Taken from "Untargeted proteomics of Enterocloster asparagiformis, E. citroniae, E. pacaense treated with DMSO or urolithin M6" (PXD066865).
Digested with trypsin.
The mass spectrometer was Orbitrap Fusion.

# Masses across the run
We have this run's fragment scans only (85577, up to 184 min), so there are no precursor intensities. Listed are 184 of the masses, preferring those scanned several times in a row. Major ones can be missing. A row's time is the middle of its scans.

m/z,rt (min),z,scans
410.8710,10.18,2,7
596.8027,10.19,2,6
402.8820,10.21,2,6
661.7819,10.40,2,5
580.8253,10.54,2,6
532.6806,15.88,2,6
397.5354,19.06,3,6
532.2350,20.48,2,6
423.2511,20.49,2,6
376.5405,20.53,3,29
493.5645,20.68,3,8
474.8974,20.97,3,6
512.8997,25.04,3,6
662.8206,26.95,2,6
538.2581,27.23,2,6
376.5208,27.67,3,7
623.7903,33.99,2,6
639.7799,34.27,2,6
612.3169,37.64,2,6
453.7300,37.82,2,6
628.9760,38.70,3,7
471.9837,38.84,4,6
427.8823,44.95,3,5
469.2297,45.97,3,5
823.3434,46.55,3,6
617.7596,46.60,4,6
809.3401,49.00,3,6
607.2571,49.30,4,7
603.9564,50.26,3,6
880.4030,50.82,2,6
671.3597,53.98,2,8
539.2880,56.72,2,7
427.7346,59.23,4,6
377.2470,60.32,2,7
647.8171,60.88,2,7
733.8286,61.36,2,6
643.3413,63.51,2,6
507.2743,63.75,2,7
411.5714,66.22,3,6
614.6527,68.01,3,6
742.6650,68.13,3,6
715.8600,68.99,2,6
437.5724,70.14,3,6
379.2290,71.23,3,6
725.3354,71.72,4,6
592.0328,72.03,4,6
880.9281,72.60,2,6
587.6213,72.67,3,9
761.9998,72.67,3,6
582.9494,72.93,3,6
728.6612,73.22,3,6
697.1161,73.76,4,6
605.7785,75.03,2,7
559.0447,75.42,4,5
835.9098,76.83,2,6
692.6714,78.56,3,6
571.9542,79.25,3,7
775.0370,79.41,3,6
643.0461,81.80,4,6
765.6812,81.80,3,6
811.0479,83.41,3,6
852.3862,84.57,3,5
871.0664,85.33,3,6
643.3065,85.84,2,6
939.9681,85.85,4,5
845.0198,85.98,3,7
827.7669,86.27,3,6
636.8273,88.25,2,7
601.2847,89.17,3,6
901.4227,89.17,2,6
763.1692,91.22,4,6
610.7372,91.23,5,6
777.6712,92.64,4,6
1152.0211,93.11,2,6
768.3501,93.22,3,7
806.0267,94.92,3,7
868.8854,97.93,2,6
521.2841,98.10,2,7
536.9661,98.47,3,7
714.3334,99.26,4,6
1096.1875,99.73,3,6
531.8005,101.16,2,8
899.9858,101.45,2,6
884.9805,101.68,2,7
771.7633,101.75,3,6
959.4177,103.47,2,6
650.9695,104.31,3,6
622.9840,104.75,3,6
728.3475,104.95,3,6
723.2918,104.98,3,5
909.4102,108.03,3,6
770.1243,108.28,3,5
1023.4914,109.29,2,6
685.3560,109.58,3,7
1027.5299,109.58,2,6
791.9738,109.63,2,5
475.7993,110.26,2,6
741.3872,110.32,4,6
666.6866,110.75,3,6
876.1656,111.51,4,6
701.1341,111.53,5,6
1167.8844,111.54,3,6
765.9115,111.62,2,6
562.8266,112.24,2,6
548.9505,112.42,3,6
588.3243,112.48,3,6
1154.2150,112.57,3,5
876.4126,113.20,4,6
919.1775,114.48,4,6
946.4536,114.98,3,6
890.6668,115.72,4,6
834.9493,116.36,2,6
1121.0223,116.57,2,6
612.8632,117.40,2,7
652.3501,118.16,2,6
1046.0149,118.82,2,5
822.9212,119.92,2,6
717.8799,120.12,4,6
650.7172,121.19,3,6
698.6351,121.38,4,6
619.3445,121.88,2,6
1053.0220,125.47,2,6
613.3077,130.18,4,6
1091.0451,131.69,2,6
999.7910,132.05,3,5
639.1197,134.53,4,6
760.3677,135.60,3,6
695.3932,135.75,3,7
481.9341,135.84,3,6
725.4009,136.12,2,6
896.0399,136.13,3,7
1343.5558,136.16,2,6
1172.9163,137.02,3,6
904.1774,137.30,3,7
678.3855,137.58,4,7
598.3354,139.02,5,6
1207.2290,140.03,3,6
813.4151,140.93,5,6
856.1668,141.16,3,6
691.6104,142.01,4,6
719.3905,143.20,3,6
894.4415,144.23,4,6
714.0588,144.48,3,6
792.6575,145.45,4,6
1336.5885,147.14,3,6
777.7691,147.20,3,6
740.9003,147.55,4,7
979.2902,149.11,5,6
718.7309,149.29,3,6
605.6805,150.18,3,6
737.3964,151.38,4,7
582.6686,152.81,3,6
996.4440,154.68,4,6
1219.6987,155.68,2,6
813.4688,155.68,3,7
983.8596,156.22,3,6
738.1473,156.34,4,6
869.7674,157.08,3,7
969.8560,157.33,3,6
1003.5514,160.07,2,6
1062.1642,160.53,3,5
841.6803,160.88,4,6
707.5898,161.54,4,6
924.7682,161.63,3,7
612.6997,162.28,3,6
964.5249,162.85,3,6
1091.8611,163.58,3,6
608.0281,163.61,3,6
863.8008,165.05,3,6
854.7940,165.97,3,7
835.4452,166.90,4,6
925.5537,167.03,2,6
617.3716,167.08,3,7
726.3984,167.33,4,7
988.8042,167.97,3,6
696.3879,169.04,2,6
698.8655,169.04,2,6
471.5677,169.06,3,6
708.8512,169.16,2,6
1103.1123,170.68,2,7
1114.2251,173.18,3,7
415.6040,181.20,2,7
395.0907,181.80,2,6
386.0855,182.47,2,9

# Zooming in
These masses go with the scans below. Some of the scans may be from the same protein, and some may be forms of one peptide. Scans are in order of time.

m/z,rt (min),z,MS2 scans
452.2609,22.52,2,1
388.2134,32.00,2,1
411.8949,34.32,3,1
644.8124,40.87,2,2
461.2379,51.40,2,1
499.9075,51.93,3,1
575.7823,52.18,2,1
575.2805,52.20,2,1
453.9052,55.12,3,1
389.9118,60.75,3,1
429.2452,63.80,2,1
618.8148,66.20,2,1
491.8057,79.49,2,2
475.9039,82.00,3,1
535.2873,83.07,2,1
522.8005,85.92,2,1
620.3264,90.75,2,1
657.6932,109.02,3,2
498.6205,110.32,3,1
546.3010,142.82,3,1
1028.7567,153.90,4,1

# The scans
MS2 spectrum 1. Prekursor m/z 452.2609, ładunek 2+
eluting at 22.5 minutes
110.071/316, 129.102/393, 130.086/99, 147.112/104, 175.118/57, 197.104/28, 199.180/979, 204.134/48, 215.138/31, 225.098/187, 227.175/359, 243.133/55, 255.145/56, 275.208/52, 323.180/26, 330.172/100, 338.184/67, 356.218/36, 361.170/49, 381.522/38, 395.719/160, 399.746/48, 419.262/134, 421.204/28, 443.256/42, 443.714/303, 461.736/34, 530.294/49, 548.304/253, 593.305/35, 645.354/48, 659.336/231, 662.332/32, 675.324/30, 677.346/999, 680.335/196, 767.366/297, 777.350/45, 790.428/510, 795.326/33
Possible peptides:
- ILEEGSKK | firm, 99%
Source protein: Tryptophan--tRNA ligase (trpS, C0D0J2, [Clostridium] asparagiforme)
Fragment assignments: 129.102 y1-H2O, 130.086 y1-NH3, 147.112 y1, 199.180 a2, 215.138 int LE-CO, 227.175 b2, 243.133 int LE, 275.208 y2, 330.172 y6-H2O++, 356.218 b3, 395.719 y7++, 419.262 y4, 443.256 p-H2O++, 530.294 y5-H2O, 548.304 y5, 659.336 y6-H2O, 677.346 y6, 790.428 y7

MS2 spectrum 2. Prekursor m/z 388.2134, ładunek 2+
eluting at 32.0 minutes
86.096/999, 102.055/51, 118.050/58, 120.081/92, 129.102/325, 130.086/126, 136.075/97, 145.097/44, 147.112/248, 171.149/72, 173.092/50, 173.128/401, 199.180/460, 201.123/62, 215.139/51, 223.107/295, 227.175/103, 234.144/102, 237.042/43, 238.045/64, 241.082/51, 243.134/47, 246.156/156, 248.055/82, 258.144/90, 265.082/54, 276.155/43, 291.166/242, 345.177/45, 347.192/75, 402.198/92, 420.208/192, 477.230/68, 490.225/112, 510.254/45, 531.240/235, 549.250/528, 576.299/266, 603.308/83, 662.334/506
Relative to scan 1, this peptide measures about 128.10 Da lighter. Shared peaks include scan 1's b2 and y1. Moved by the same mass: scan 1's y4 to 291.166 (y3 here), y5 to 420.208 (y4 here), y6 to 549.250 (y5 here), y7 to 662.334 (y6 here).
Possible peptides:
- ILEEGSK | firm, 98%
Source protein: Tryptophan--tRNA ligase (trpS, C0D0J2, [Clostridium] asparagiforme)
Fragment assignments: 86.096 imm L/I, 102.055 imm E, 129.102 y1-H2O, 130.086 y1-NH3, 147.112 y1, 199.180 a2, 215.139 int LE-CO, 227.175 b2, 234.144 y2, 243.134 int LE, 291.166 y3, 402.198 y4-H2O, 420.208 y4, 531.240 y5-H2O, 549.250 y5, 662.334 y6

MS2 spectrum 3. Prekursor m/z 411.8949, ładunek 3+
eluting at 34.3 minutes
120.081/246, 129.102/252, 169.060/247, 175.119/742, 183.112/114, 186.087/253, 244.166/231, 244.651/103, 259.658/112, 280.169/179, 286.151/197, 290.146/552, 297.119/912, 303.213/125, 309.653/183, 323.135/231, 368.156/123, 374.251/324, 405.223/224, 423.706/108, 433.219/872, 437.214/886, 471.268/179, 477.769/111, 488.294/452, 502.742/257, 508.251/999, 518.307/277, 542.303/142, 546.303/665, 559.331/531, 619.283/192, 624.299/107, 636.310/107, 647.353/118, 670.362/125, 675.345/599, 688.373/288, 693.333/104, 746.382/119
Possible peptides:
- REFIEANAKR | firm, 99%
Source protein: DNA gyrase subunit B (gyrB, A0A3E2V1N9, Enterocloster citroniae)
Fragment assignments: 120.081 imm F, 175.119 y1, 186.087 int AN, 244.651 y4++, 280.169 y5++, 286.151 b2, 303.213 y2, 374.251 y3, 405.223 a3, 433.219 b3, 471.268 y4-NH3, 488.294 y4, 518.307 a4, 542.303 y5-NH3, 546.303 b4, 559.331 y5, 647.353 a5, 670.362 y6-H2O, 675.345 b5, 688.373 y6, 746.382 b6

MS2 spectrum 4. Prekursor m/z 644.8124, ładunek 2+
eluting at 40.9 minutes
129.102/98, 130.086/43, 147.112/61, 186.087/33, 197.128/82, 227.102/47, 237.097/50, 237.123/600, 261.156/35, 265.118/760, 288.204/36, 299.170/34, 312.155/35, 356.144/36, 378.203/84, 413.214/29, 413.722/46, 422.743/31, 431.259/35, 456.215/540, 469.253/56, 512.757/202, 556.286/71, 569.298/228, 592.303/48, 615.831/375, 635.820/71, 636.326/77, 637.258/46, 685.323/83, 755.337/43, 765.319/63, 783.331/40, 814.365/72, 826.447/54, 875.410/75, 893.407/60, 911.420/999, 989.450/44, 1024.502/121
Possible peptides:
- TYLPEESGHQK | firm, 99%
Source protein: Polyprenyl synthetase family protein (WMQ36_12205, A0ABV1D5R8, Enterocloster hominis)
Fragment assignments: 129.102 y1-H2O, 130.086 y1-NH3, 147.112 y1, 227.102 int PE, 237.123 a2, 265.118 b2, 356.144 int PEE, 378.203 b3, 456.215 y8++, 469.253 y4, 512.757 y9++, 556.286 y5, 637.258 int PEESGH, 685.323 y6, 814.365 y7, 893.407 y8-H2O, 911.420 y8, 1024.502 y9

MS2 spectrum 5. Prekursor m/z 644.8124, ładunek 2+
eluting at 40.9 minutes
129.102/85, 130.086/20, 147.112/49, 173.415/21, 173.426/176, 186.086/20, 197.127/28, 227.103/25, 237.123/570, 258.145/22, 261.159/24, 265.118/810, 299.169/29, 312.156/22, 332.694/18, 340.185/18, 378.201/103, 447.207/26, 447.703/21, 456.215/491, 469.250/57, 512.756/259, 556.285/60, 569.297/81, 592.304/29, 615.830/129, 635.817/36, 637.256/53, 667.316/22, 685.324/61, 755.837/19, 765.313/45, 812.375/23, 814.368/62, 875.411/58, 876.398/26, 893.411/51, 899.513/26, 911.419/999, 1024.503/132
The same precursor as scan 4 and at about the same time. The peaks in common include scan 4's y4, y5, y6, y7, y8, y8++, y9 and y9++.
Possible peptides:
- TYLPEESGHQK | firm, 99%
Source protein: Polyprenyl synthetase family protein (WMQ36_12205, A0ABV1D5R8, Enterocloster hominis)
Fragment assignments: 129.102 y1-H2O, 130.086 y1-NH3, 147.112 y1, 227.103 int PE, 237.123 a2, 258.145 y2-NH3, 265.118 b2, 340.185 int LPE, 378.201 b3, 447.207 y8-H2O++, 447.703 y8-NH3++, 456.215 y8++, 469.250 y4, 512.756 y9++, 556.285 y5, 637.256 int PEESGH, 667.316 y6-H2O, 685.324 y6, 814.368 y7, 893.411 y8-H2O, 911.419 y8, 1024.503 y9

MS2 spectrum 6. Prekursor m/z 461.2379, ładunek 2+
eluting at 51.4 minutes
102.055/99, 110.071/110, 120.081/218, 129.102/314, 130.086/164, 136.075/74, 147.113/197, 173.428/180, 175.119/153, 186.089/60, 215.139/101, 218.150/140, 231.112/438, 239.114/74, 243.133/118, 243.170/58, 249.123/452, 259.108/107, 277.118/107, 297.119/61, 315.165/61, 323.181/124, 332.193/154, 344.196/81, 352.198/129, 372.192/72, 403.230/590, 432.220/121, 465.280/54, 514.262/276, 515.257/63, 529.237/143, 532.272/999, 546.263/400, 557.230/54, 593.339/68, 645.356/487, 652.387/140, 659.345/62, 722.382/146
Possible peptides:
- EFIEANAK | firm, 98%
Source protein: DNA gyrase subunit B (gyrB, A0A3E2V1N9, Enterocloster citroniae)
Fragment assignments: 102.055 a1, 120.081 imm F, 129.102 y1-H2O, 130.086 y1-NH3, 147.113 y1, 186.089 int AN, 215.139 int IE-CO, 218.150 y2, 243.133 int IE, 249.123 a2, 259.108 b2-H2O, 277.118 b2, 315.165 y3-NH3, 323.181 y6++, 332.193 y3, 372.192 b3-H2O, 403.230 y4, 514.262 y5-H2O, 532.272 y5, 645.356 y6

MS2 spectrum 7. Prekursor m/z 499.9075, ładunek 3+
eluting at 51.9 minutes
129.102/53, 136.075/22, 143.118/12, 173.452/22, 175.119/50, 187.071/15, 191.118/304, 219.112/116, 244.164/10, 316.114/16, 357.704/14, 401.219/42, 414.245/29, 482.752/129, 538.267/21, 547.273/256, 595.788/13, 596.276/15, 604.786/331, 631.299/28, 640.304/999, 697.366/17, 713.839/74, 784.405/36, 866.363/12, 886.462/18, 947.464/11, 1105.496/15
Possible peptides:
- AFADEYSSGRPAAR | firm, 99%
Source protein: DUF4145 domain-containing protein (CLOSTASPAR_06662, C0DBK7, [Clostridium] asparagiforme)
Fragment assignments: 136.075 imm Y, 175.119 y1, 187.071 int AD, 191.118 a2, 219.112 b2, 316.114 int ADE, 357.704 y7++, 401.219 y8++, 414.245 y4, 482.752 y9++, 538.267 y10-H2O++, 547.273 y10++, 596.276 y11-NH3++, 604.786 y11++, 631.299 y12-H2O++, 640.304 y12++, 713.839 y13++, 784.405 y8-NH3, 947.464 y9-NH3

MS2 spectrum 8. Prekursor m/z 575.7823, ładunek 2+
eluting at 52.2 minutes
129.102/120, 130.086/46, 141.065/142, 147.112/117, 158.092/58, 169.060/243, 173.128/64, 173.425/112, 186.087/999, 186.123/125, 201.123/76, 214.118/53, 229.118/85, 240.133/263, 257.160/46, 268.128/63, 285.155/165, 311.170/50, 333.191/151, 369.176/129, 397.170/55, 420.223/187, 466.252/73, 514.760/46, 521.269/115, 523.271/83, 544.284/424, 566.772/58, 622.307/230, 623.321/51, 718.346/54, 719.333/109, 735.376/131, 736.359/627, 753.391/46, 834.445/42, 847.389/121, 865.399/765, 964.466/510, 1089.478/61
Possible peptides:
- ANVENTTSWK at M+1 | firm, 99%
Source protein: DUF4145 domain-containing protein (CLOSTASPAR_06662, C0DBK7, [Clostridium] asparagiforme)
Fragment assignments: 129.102 y1-H2O, 130.086 y1-NH3, 147.112 y1, 158.092 a2, 169.060 b2-NH3, 186.087 b2, 186.123 int NV-CO, 201.123 int VE-CO, 214.118 int NV, 229.118 int VE, 257.160 a3, 268.128 b3-NH3, 285.155 b3, 333.191 y2, 397.170 b4-NH3, 420.223 y3, 521.269 y4, 718.346 y6-H2O, 719.333 y6-NH3, 736.359 y6, 847.389 y7-H2O, 865.399 y7, 964.466 y8

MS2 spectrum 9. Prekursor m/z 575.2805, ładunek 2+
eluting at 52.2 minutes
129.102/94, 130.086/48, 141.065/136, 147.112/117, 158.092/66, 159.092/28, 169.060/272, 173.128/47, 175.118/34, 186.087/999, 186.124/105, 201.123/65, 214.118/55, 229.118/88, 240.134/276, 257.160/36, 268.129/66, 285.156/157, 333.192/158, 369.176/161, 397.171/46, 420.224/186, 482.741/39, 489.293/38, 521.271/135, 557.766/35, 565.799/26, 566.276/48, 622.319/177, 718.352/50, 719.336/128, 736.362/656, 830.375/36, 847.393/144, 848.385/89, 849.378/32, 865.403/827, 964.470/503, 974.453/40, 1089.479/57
Possible peptides:
- ANVENTTSWK | firm, 99%
Source protein: DUF4145 domain-containing protein (CLOSTASPAR_06662, C0DBK7, [Clostridium] asparagiforme)
Fragment assignments: 129.102 y1-H2O, 130.086 y1-NH3, 147.112 y1, 158.092 a2, 159.092 imm W, 169.060 b2-NH3, 186.087 b2, 186.124 int NV-CO, 201.123 int VE-CO, 214.118 int NV, 229.118 int VE, 257.160 a3, 268.129 b3-NH3, 285.156 b3, 333.192 y2, 397.171 b4-NH3, 420.224 y3, 482.741 y8++, 521.271 y4, 566.276 p-H2O++, 622.319 y5, 718.352 y6-H2O, 719.336 y6-NH3, 736.362 y6, 847.393 y7-H2O, 848.385 y7-NH3, 865.403 y7, 964.470 y8

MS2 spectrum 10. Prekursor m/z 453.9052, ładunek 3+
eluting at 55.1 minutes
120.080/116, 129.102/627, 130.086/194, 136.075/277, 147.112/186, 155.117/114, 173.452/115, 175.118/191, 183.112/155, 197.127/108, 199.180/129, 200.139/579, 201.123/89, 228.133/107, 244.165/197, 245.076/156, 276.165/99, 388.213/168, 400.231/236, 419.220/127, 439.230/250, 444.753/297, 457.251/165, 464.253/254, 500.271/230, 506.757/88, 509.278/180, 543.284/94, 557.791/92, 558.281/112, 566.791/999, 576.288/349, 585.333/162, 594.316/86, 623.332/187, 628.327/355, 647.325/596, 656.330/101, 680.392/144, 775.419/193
Possible peptides:
- NLDELKAHYTR | firm, 99%
Source protein: Tryptophan--tRNA ligase (trpS, C0D0J2, [Clostridium] asparagiforme)
Fragment assignments: 136.075 imm Y, 175.118 y1, 200.139 a2, 228.133 b2, 245.076 int DE, 276.165 y2, 388.213 y6++, 439.230 y3, 444.753 y7++, 500.271 y8-H2O++, 509.278 y8++, 557.791 y9-H2O++, 558.281 y4-H2O, 566.791 y9++, 576.288 y4, 623.332 y10++, 647.325 y5, 775.419 y6

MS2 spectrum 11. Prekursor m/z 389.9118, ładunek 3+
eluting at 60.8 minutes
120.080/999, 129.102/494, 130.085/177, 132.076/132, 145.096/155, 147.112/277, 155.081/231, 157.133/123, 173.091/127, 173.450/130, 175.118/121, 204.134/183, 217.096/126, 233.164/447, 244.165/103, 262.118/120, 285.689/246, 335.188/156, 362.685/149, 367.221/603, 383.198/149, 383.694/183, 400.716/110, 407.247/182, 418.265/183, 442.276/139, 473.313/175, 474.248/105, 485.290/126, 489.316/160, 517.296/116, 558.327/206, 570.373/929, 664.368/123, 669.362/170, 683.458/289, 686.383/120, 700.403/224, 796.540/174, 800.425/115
Possible peptides:
- ATQAILPLRGK | firm, 99%
Source protein: DNA gyrase subunit B (gyrB, A0A3E2V1N9, Enterocloster citroniae)
Fragment assignments: 129.102 y1-H2O, 130.085 y1-NH3, 145.096 a2, 147.112 y1, 155.081 b2-H2O, 173.091 b2, 204.134 y2, 285.689 y5++, 473.313 y4, 570.373 y5, 683.458 y6, 796.540 y7

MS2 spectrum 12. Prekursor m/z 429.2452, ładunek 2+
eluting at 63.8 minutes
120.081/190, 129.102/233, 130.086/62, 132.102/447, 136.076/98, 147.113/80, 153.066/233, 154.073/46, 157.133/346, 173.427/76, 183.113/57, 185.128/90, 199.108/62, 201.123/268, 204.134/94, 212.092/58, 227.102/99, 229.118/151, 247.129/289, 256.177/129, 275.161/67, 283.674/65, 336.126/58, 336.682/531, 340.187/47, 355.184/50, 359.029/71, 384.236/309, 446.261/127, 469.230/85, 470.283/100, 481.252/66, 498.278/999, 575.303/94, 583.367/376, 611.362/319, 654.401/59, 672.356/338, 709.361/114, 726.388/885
Possible peptides:
- RVQNLDI | good, 85%
Source protein: DNA gyrase subunit B (gyrB, A0A3E2V1N9, Enterocloster citroniae)
Fragment assignments: 132.102 y1, 229.118 y2-H2O, 247.129 y2, 256.177 b2, 355.184 b6-NH3++, 384.236 b3, 470.283 a4, 481.252 b4-NH3, 498.278 b4, 583.367 a5, 611.362 b5, 709.361 b6-NH3, 726.388 b6

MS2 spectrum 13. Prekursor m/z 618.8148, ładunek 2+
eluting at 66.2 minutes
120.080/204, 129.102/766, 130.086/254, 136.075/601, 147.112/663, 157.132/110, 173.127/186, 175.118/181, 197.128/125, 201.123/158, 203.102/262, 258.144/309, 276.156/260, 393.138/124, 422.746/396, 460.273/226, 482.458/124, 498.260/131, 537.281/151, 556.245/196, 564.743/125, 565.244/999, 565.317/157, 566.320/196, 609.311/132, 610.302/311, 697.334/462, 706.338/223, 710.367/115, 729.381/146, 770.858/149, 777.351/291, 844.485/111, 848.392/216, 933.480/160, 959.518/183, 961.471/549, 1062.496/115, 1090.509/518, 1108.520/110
Possible peptides:
- YNDLRDALEK | firm, 99%
Source protein: Elongation factor 4 (lepA, A0ABV2FY22, Enterocloster citroniae)
Fragment assignments: 129.102 y1-H2O, 130.086 y1-NH3, 136.075 imm Y, 147.112 y1, 258.144 y2-H2O, 276.156 y2, 393.138 b3, 422.746 y7++, 460.273 y4, 537.281 y9++, 610.302 p-NH3++, 777.351 b6, 844.485 y7, 848.392 b7, 933.480 a8, 959.518 y8, 961.471 b8, 1090.509 b9

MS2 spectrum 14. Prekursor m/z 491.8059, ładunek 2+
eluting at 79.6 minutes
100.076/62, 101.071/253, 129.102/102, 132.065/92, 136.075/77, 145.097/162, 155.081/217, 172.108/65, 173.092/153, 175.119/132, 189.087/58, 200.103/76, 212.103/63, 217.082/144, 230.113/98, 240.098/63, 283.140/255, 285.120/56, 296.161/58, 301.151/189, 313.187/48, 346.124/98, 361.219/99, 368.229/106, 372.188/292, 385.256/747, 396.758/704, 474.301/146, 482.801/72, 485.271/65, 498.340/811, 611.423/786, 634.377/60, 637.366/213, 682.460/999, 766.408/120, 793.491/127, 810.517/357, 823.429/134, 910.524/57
Relative to scan 11, this peptide measures about 185.12 Da lighter. Shared peaks include that scan's b2. Moved by the same mass: scan 11's y5 to 385.256 (y3 here), y6 to 498.340 (y4 here), y7 to 611.423 (y5 here).
Possible peptides:
- ATQAILPLR | firm, 99%
Source protein: DNA gyrase subunit B (gyrB, A0A3E2V1N9, Enterocloster citroniae)
Fragment assignments: 101.071 imm Q, 145.097 a2, 155.081 b2-H2O, 172.108 int QA-CO, 173.092 b2, 175.119 y1, 200.103 int QA, 212.103 int TQ-H2O, 230.113 int TQ, 283.140 b3-H2O, 301.151 b3, 313.187 int QAI, 368.229 y3-NH3, 372.188 b4, 385.256 y3, 482.801 p-H2O++, 485.271 b5, 498.340 y4, 611.423 y5, 682.460 y6, 793.491 y7-NH3, 810.517 y7

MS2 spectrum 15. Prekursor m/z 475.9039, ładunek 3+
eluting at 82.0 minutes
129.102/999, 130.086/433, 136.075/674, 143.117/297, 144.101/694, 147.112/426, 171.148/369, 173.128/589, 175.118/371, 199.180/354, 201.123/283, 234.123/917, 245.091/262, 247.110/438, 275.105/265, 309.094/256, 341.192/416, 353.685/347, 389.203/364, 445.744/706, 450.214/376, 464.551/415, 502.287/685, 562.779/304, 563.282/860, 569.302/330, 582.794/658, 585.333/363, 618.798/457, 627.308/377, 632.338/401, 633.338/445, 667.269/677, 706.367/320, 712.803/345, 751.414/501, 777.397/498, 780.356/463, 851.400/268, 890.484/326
Possible peptides:
- NFC[+58.0055]IIAHIDHGK | good, 90%
Source protein: Elongation factor 4 (lepA, A0ABV2FY22, Enterocloster citroniae)
Fragment assignments: 129.102 y1-H2O, 130.086 y1-NH3, 147.112 y1, 234.123 a2, 245.091 b2-NH3, 341.192 y3, 353.685 y6++, 389.203 y7++, 445.744 y8++, 502.287 y9++, 569.302 y5, 582.794 y10++, 706.367 y6, 777.397 y7, 890.484 y8

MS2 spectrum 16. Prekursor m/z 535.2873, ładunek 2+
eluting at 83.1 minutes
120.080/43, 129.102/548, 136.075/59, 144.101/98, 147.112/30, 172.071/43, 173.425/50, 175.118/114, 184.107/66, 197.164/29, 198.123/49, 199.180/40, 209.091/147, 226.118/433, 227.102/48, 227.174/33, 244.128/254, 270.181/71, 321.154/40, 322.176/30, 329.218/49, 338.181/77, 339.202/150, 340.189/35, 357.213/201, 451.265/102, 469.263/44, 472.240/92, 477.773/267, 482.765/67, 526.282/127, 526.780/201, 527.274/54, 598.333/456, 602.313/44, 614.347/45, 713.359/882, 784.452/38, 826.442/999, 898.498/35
Possible peptides:
- DKLDFIYR | firm, 99%
Source protein: Polyprenyl synthetase family protein (WMQ36_12205, A0ABV1D5R8, Enterocloster hominis)
Fragment assignments: 120.080 imm F, 136.075 imm Y, 175.118 y1, 226.118 b2-H2O, 227.102 b2-NH3, 244.128 b2, 321.154 y2-NH3, 329.218 a3, 338.181 y2, 339.202 b3-H2O, 340.189 b3-NH3, 357.213 b3, 451.265 y3, 469.263 y7-NH3++, 472.240 b4, 477.773 y7++, 526.282 p-H2O++, 598.333 y4, 713.359 y5, 826.442 y6

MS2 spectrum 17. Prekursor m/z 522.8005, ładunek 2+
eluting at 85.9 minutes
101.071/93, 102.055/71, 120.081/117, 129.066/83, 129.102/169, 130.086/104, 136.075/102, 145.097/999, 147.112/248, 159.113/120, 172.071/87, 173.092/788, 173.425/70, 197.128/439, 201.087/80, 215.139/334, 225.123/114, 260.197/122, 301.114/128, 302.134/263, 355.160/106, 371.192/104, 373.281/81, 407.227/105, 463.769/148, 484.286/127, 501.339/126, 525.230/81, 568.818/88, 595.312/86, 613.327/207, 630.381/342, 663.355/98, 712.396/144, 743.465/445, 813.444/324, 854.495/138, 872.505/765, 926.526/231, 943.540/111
Possible peptides:
- TAEIEQLIK | firm, 99%
Source protein: Polyprenyl synthetase family protein (WMQ36_12205, A0ABV1D5R8, Enterocloster hominis)
Fragment assignments: 101.071 imm Q, 102.055 imm E, 129.102 y1-H2O, 130.086 y1-NH3, 145.097 a2, 147.112 y1, 173.092 b2, 201.087 int AE, 260.197 y2, 302.134 b3, 371.192 int IEQ, 373.281 y3, 501.339 y4, 630.381 y5, 743.465 y6, 854.495 y7-H2O, 872.505 y7, 926.526 y8-NH3, 943.540 y8
Further peaks fit a co-eluting peptide: EIGNEVLTVEHLSK [z=3] - 484.286 y4, 613.327 y5, 712.396 y6, 813.444 y7

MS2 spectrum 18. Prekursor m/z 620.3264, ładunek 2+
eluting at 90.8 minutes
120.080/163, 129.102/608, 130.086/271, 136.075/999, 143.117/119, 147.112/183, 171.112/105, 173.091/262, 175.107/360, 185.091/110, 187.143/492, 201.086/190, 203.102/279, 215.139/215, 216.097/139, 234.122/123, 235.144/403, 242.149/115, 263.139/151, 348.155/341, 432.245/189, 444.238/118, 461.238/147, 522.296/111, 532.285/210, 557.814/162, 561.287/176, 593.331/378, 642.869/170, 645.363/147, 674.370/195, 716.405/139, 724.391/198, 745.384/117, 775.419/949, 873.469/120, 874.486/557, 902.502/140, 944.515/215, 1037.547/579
Possible peptides:
- TTYVTLEGLDK | firm, 99%
Source protein: Polyprenyl synthetase family protein (WMQ36_12205, A0ABV1D5R8, Enterocloster hominis)
Fragment assignments: 129.102 y1-H2O, 130.086 y1-NH3, 136.075 imm Y, 143.117 int GL-CO, 147.112 y1, 171.112 int GL, 175.107 a2, 185.091 b2-H2O, 187.143 int TL-CO, 203.102 b2, 215.139 int TL, 235.144 int YV-CO, 263.139 int YV, 348.155 b3-H2O, 432.245 y4, 561.287 y5, 674.370 y6, 775.419 y7, 874.486 y8, 1037.547 y9

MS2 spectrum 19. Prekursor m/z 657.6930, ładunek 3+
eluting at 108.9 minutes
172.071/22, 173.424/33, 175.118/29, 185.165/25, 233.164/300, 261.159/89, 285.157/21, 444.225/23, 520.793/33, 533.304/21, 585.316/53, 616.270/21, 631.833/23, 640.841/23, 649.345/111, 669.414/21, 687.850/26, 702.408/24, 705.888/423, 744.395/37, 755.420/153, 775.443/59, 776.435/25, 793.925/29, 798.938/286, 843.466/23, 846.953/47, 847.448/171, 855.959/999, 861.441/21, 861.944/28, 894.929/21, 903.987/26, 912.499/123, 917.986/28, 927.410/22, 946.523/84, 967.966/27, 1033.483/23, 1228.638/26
Possible peptides:
- FLNSVLQEELEPIRQR | firm, 99%
Source protein: Tryptophan--tRNA ligase (trpS, C0D0J2, [Clostridium] asparagiforme)
Fragment assignments: 175.118 y1, 233.164 a2, 261.159 b2, 444.225 b4-H2O, 520.793 y8++, 585.316 y9++, 649.345 y10++, 669.414 y5, 705.888 y11++, 755.420 y12++, 798.938 y13++, 846.953 y14-H2O++, 847.448 y14-NH3++, 855.959 y14++, 903.987 y15-NH3++, 912.499 y15++

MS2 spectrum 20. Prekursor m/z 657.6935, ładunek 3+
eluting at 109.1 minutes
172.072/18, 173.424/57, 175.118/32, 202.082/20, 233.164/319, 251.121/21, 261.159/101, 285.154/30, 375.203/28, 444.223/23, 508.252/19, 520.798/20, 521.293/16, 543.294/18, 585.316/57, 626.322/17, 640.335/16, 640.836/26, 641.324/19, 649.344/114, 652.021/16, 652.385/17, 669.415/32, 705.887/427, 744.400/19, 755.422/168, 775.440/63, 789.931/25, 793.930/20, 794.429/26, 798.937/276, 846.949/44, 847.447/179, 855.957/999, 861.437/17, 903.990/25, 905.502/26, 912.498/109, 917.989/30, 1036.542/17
Same precursor as scan 19 and at about the same time. Recurring here: that scan's y8++, y9++, y10++, y11++, y12++, y13++, y14++ and y15++.
Possible peptides:
- FLNSVLQEELEPIRQR | firm, 99%
Source protein: Tryptophan--tRNA ligase (trpS, C0D0J2, [Clostridium] asparagiforme)
Fragment assignments: 175.118 y1, 202.082 int NS, 233.164 a2, 261.159 b2, 375.203 b3, 444.223 b4-H2O, 520.798 y8++, 543.294 b5-H2O, 585.316 y9++, 640.335 y10-H2O++, 640.836 y10-NH3++, 649.344 y10++, 652.021 p-NH3+++, 652.385 y5-NH3, 669.415 y5, 705.887 y11++, 755.422 y12++, 789.931 y13-H2O++, 798.937 y13++, 846.949 y14-H2O++, 847.447 y14-NH3++, 855.957 y14++, 903.990 y15-NH3++, 912.498 y15++

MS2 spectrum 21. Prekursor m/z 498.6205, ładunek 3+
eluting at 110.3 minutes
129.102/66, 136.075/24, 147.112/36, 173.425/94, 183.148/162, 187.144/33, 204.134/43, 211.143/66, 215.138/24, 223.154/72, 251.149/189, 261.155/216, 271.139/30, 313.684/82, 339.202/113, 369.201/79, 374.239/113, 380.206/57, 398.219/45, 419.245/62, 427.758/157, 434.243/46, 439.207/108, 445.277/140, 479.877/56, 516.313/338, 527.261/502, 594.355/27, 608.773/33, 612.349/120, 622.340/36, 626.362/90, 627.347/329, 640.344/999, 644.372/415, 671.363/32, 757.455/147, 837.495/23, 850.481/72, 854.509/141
Possible peptides:
- HLFEIPIQAAIGGK | firm, 99%
Source protein: Elongation factor 4 (lepA, A0ABV2FY22, Enterocloster citroniae)
Fragment assignments: 129.102 y1-H2O, 147.112 y1, 183.148 int IP-CO, 204.134 y2, 211.143 int IP, 223.154 a2, 251.149 b2, 261.155 y3, 271.139 int QAA, 339.202 int PIQ, 369.201 b6++, 374.239 y4, 380.206 b3-H2O, 398.219 b3, 419.245 y9-NH3++, 427.758 y9++, 445.277 y5, 516.313 y6, 527.261 b4, 612.349 a5, 622.340 b5-H2O, 627.347 y7-NH3, 640.344 b5, 644.372 y7, 757.455 y8, 850.481 b7, 854.509 y9

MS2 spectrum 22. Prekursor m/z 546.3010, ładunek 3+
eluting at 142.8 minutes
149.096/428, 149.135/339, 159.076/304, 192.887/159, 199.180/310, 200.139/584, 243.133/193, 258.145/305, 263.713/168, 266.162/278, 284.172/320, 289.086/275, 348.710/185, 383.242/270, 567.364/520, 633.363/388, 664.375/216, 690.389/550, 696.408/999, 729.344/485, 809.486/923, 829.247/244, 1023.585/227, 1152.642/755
Possible peptides:
- TGVNIEDVLEAIVHK | firm, 99%
Source protein: Elongation factor 4 (lepA, A0ABV2FY22, Enterocloster citroniae)
Fragment assignments: 159.076 b2, 243.133 int IE, 258.145 b3, 266.162 y2-H2O, 284.172 y2, 348.710 y6++, 383.242 y3, 567.364 y5, 633.363 y11++, 690.389 y12++, 696.408 y6, 729.344 b7, 809.486 y7, 1023.585 y9, 1152.642 y10

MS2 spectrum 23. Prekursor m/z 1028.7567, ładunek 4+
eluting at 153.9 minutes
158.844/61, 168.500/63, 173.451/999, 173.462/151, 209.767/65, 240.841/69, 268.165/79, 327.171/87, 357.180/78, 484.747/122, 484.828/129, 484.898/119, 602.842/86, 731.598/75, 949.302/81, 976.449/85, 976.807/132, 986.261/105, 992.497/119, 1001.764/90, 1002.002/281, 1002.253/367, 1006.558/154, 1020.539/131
Possible peptides: not identified

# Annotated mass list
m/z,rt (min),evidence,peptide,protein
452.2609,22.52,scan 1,ILEEGSKK,trpS
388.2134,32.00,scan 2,ILEEGSK,trpS
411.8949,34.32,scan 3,REFIEANAKR,gyrB
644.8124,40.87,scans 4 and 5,TYLPEESGHQK,Polyprenyl synthetase family protein (A0ABV1D5R8)
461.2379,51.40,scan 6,EFIEANAK,gyrB
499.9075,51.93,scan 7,AFADEYSSGRPAAR,DUF4145 domain-containing protein (C0DBK7)
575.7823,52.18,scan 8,ANVENTTSWK at M+1,DUF4145 domain-containing protein (C0DBK7)
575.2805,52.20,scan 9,ANVENTTSWK,DUF4145 domain-containing protein (C0DBK7)
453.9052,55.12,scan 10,NLDELKAHYTR,trpS
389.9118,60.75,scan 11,ATQAILPLRGK,gyrB
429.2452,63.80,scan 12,RVQNLDI,gyrB
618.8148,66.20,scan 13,YNDLRDALEK,lepA
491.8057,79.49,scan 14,ATQAILPLR,gyrB
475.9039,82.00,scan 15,NFC[+58.0055]IIAHIDHGK,lepA
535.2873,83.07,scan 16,DKLDFIYR,Polyprenyl synthetase family protein (A0ABV1D5R8)
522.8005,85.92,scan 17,TAEIEQLIK,Polyprenyl synthetase family protein (A0ABV1D5R8)
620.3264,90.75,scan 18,TTYVTLEGLDK,Polyprenyl synthetase family protein (A0ABV1D5R8)
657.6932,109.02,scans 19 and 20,FLNSVLQEELEPIRQR,trpS
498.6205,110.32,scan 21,HLFEIPIQAAIGGK,lepA
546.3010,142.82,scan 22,TGVNIEDVLEAIVHK,lepA
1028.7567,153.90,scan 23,no label,-

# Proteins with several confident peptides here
- Scans 1, 2, 10, 19 and 20: 4 peptides of Tryptophan--tRNA ligase (trpS, C0D0J2, [Clostridium] asparagiforme). These scans cover residues 271-281, 292-307 and 321-328 of its 366 residues.
- Scans 3, 6, 11, 12 and 14: 5 peptides of DNA gyrase subunit B (gyrB, A0A3E2V1N9, Enterocloster citroniae). These scans cover residues 440-450 and 622-637 of its 637 residues.
- Scans 4, 5, 16, 17 and 18: 4 peptides of Polyprenyl synthetase family protein (WMQ36_12205, A0ABV1D5R8, Enterocloster hominis). These scans cover residues 15-34, 180-187 and 255-265 of its 303 residues.
- Scans 7, 8 and 9: 2 peptides of DUF4145 domain-containing protein (CLOSTASPAR_06662, C0DBK7, [Clostridium] asparagiforme). These scans cover residues 2-11 and 113-126 of its 145 residues.
- Scans 13, 15, 21 and 22: 4 peptides of Elongation factor 4 (lepA, A0ABV2FY22, Enterocloster citroniae). These scans cover residues 36-47, 195-209, 338-347 and 554-567 of its 629 residues.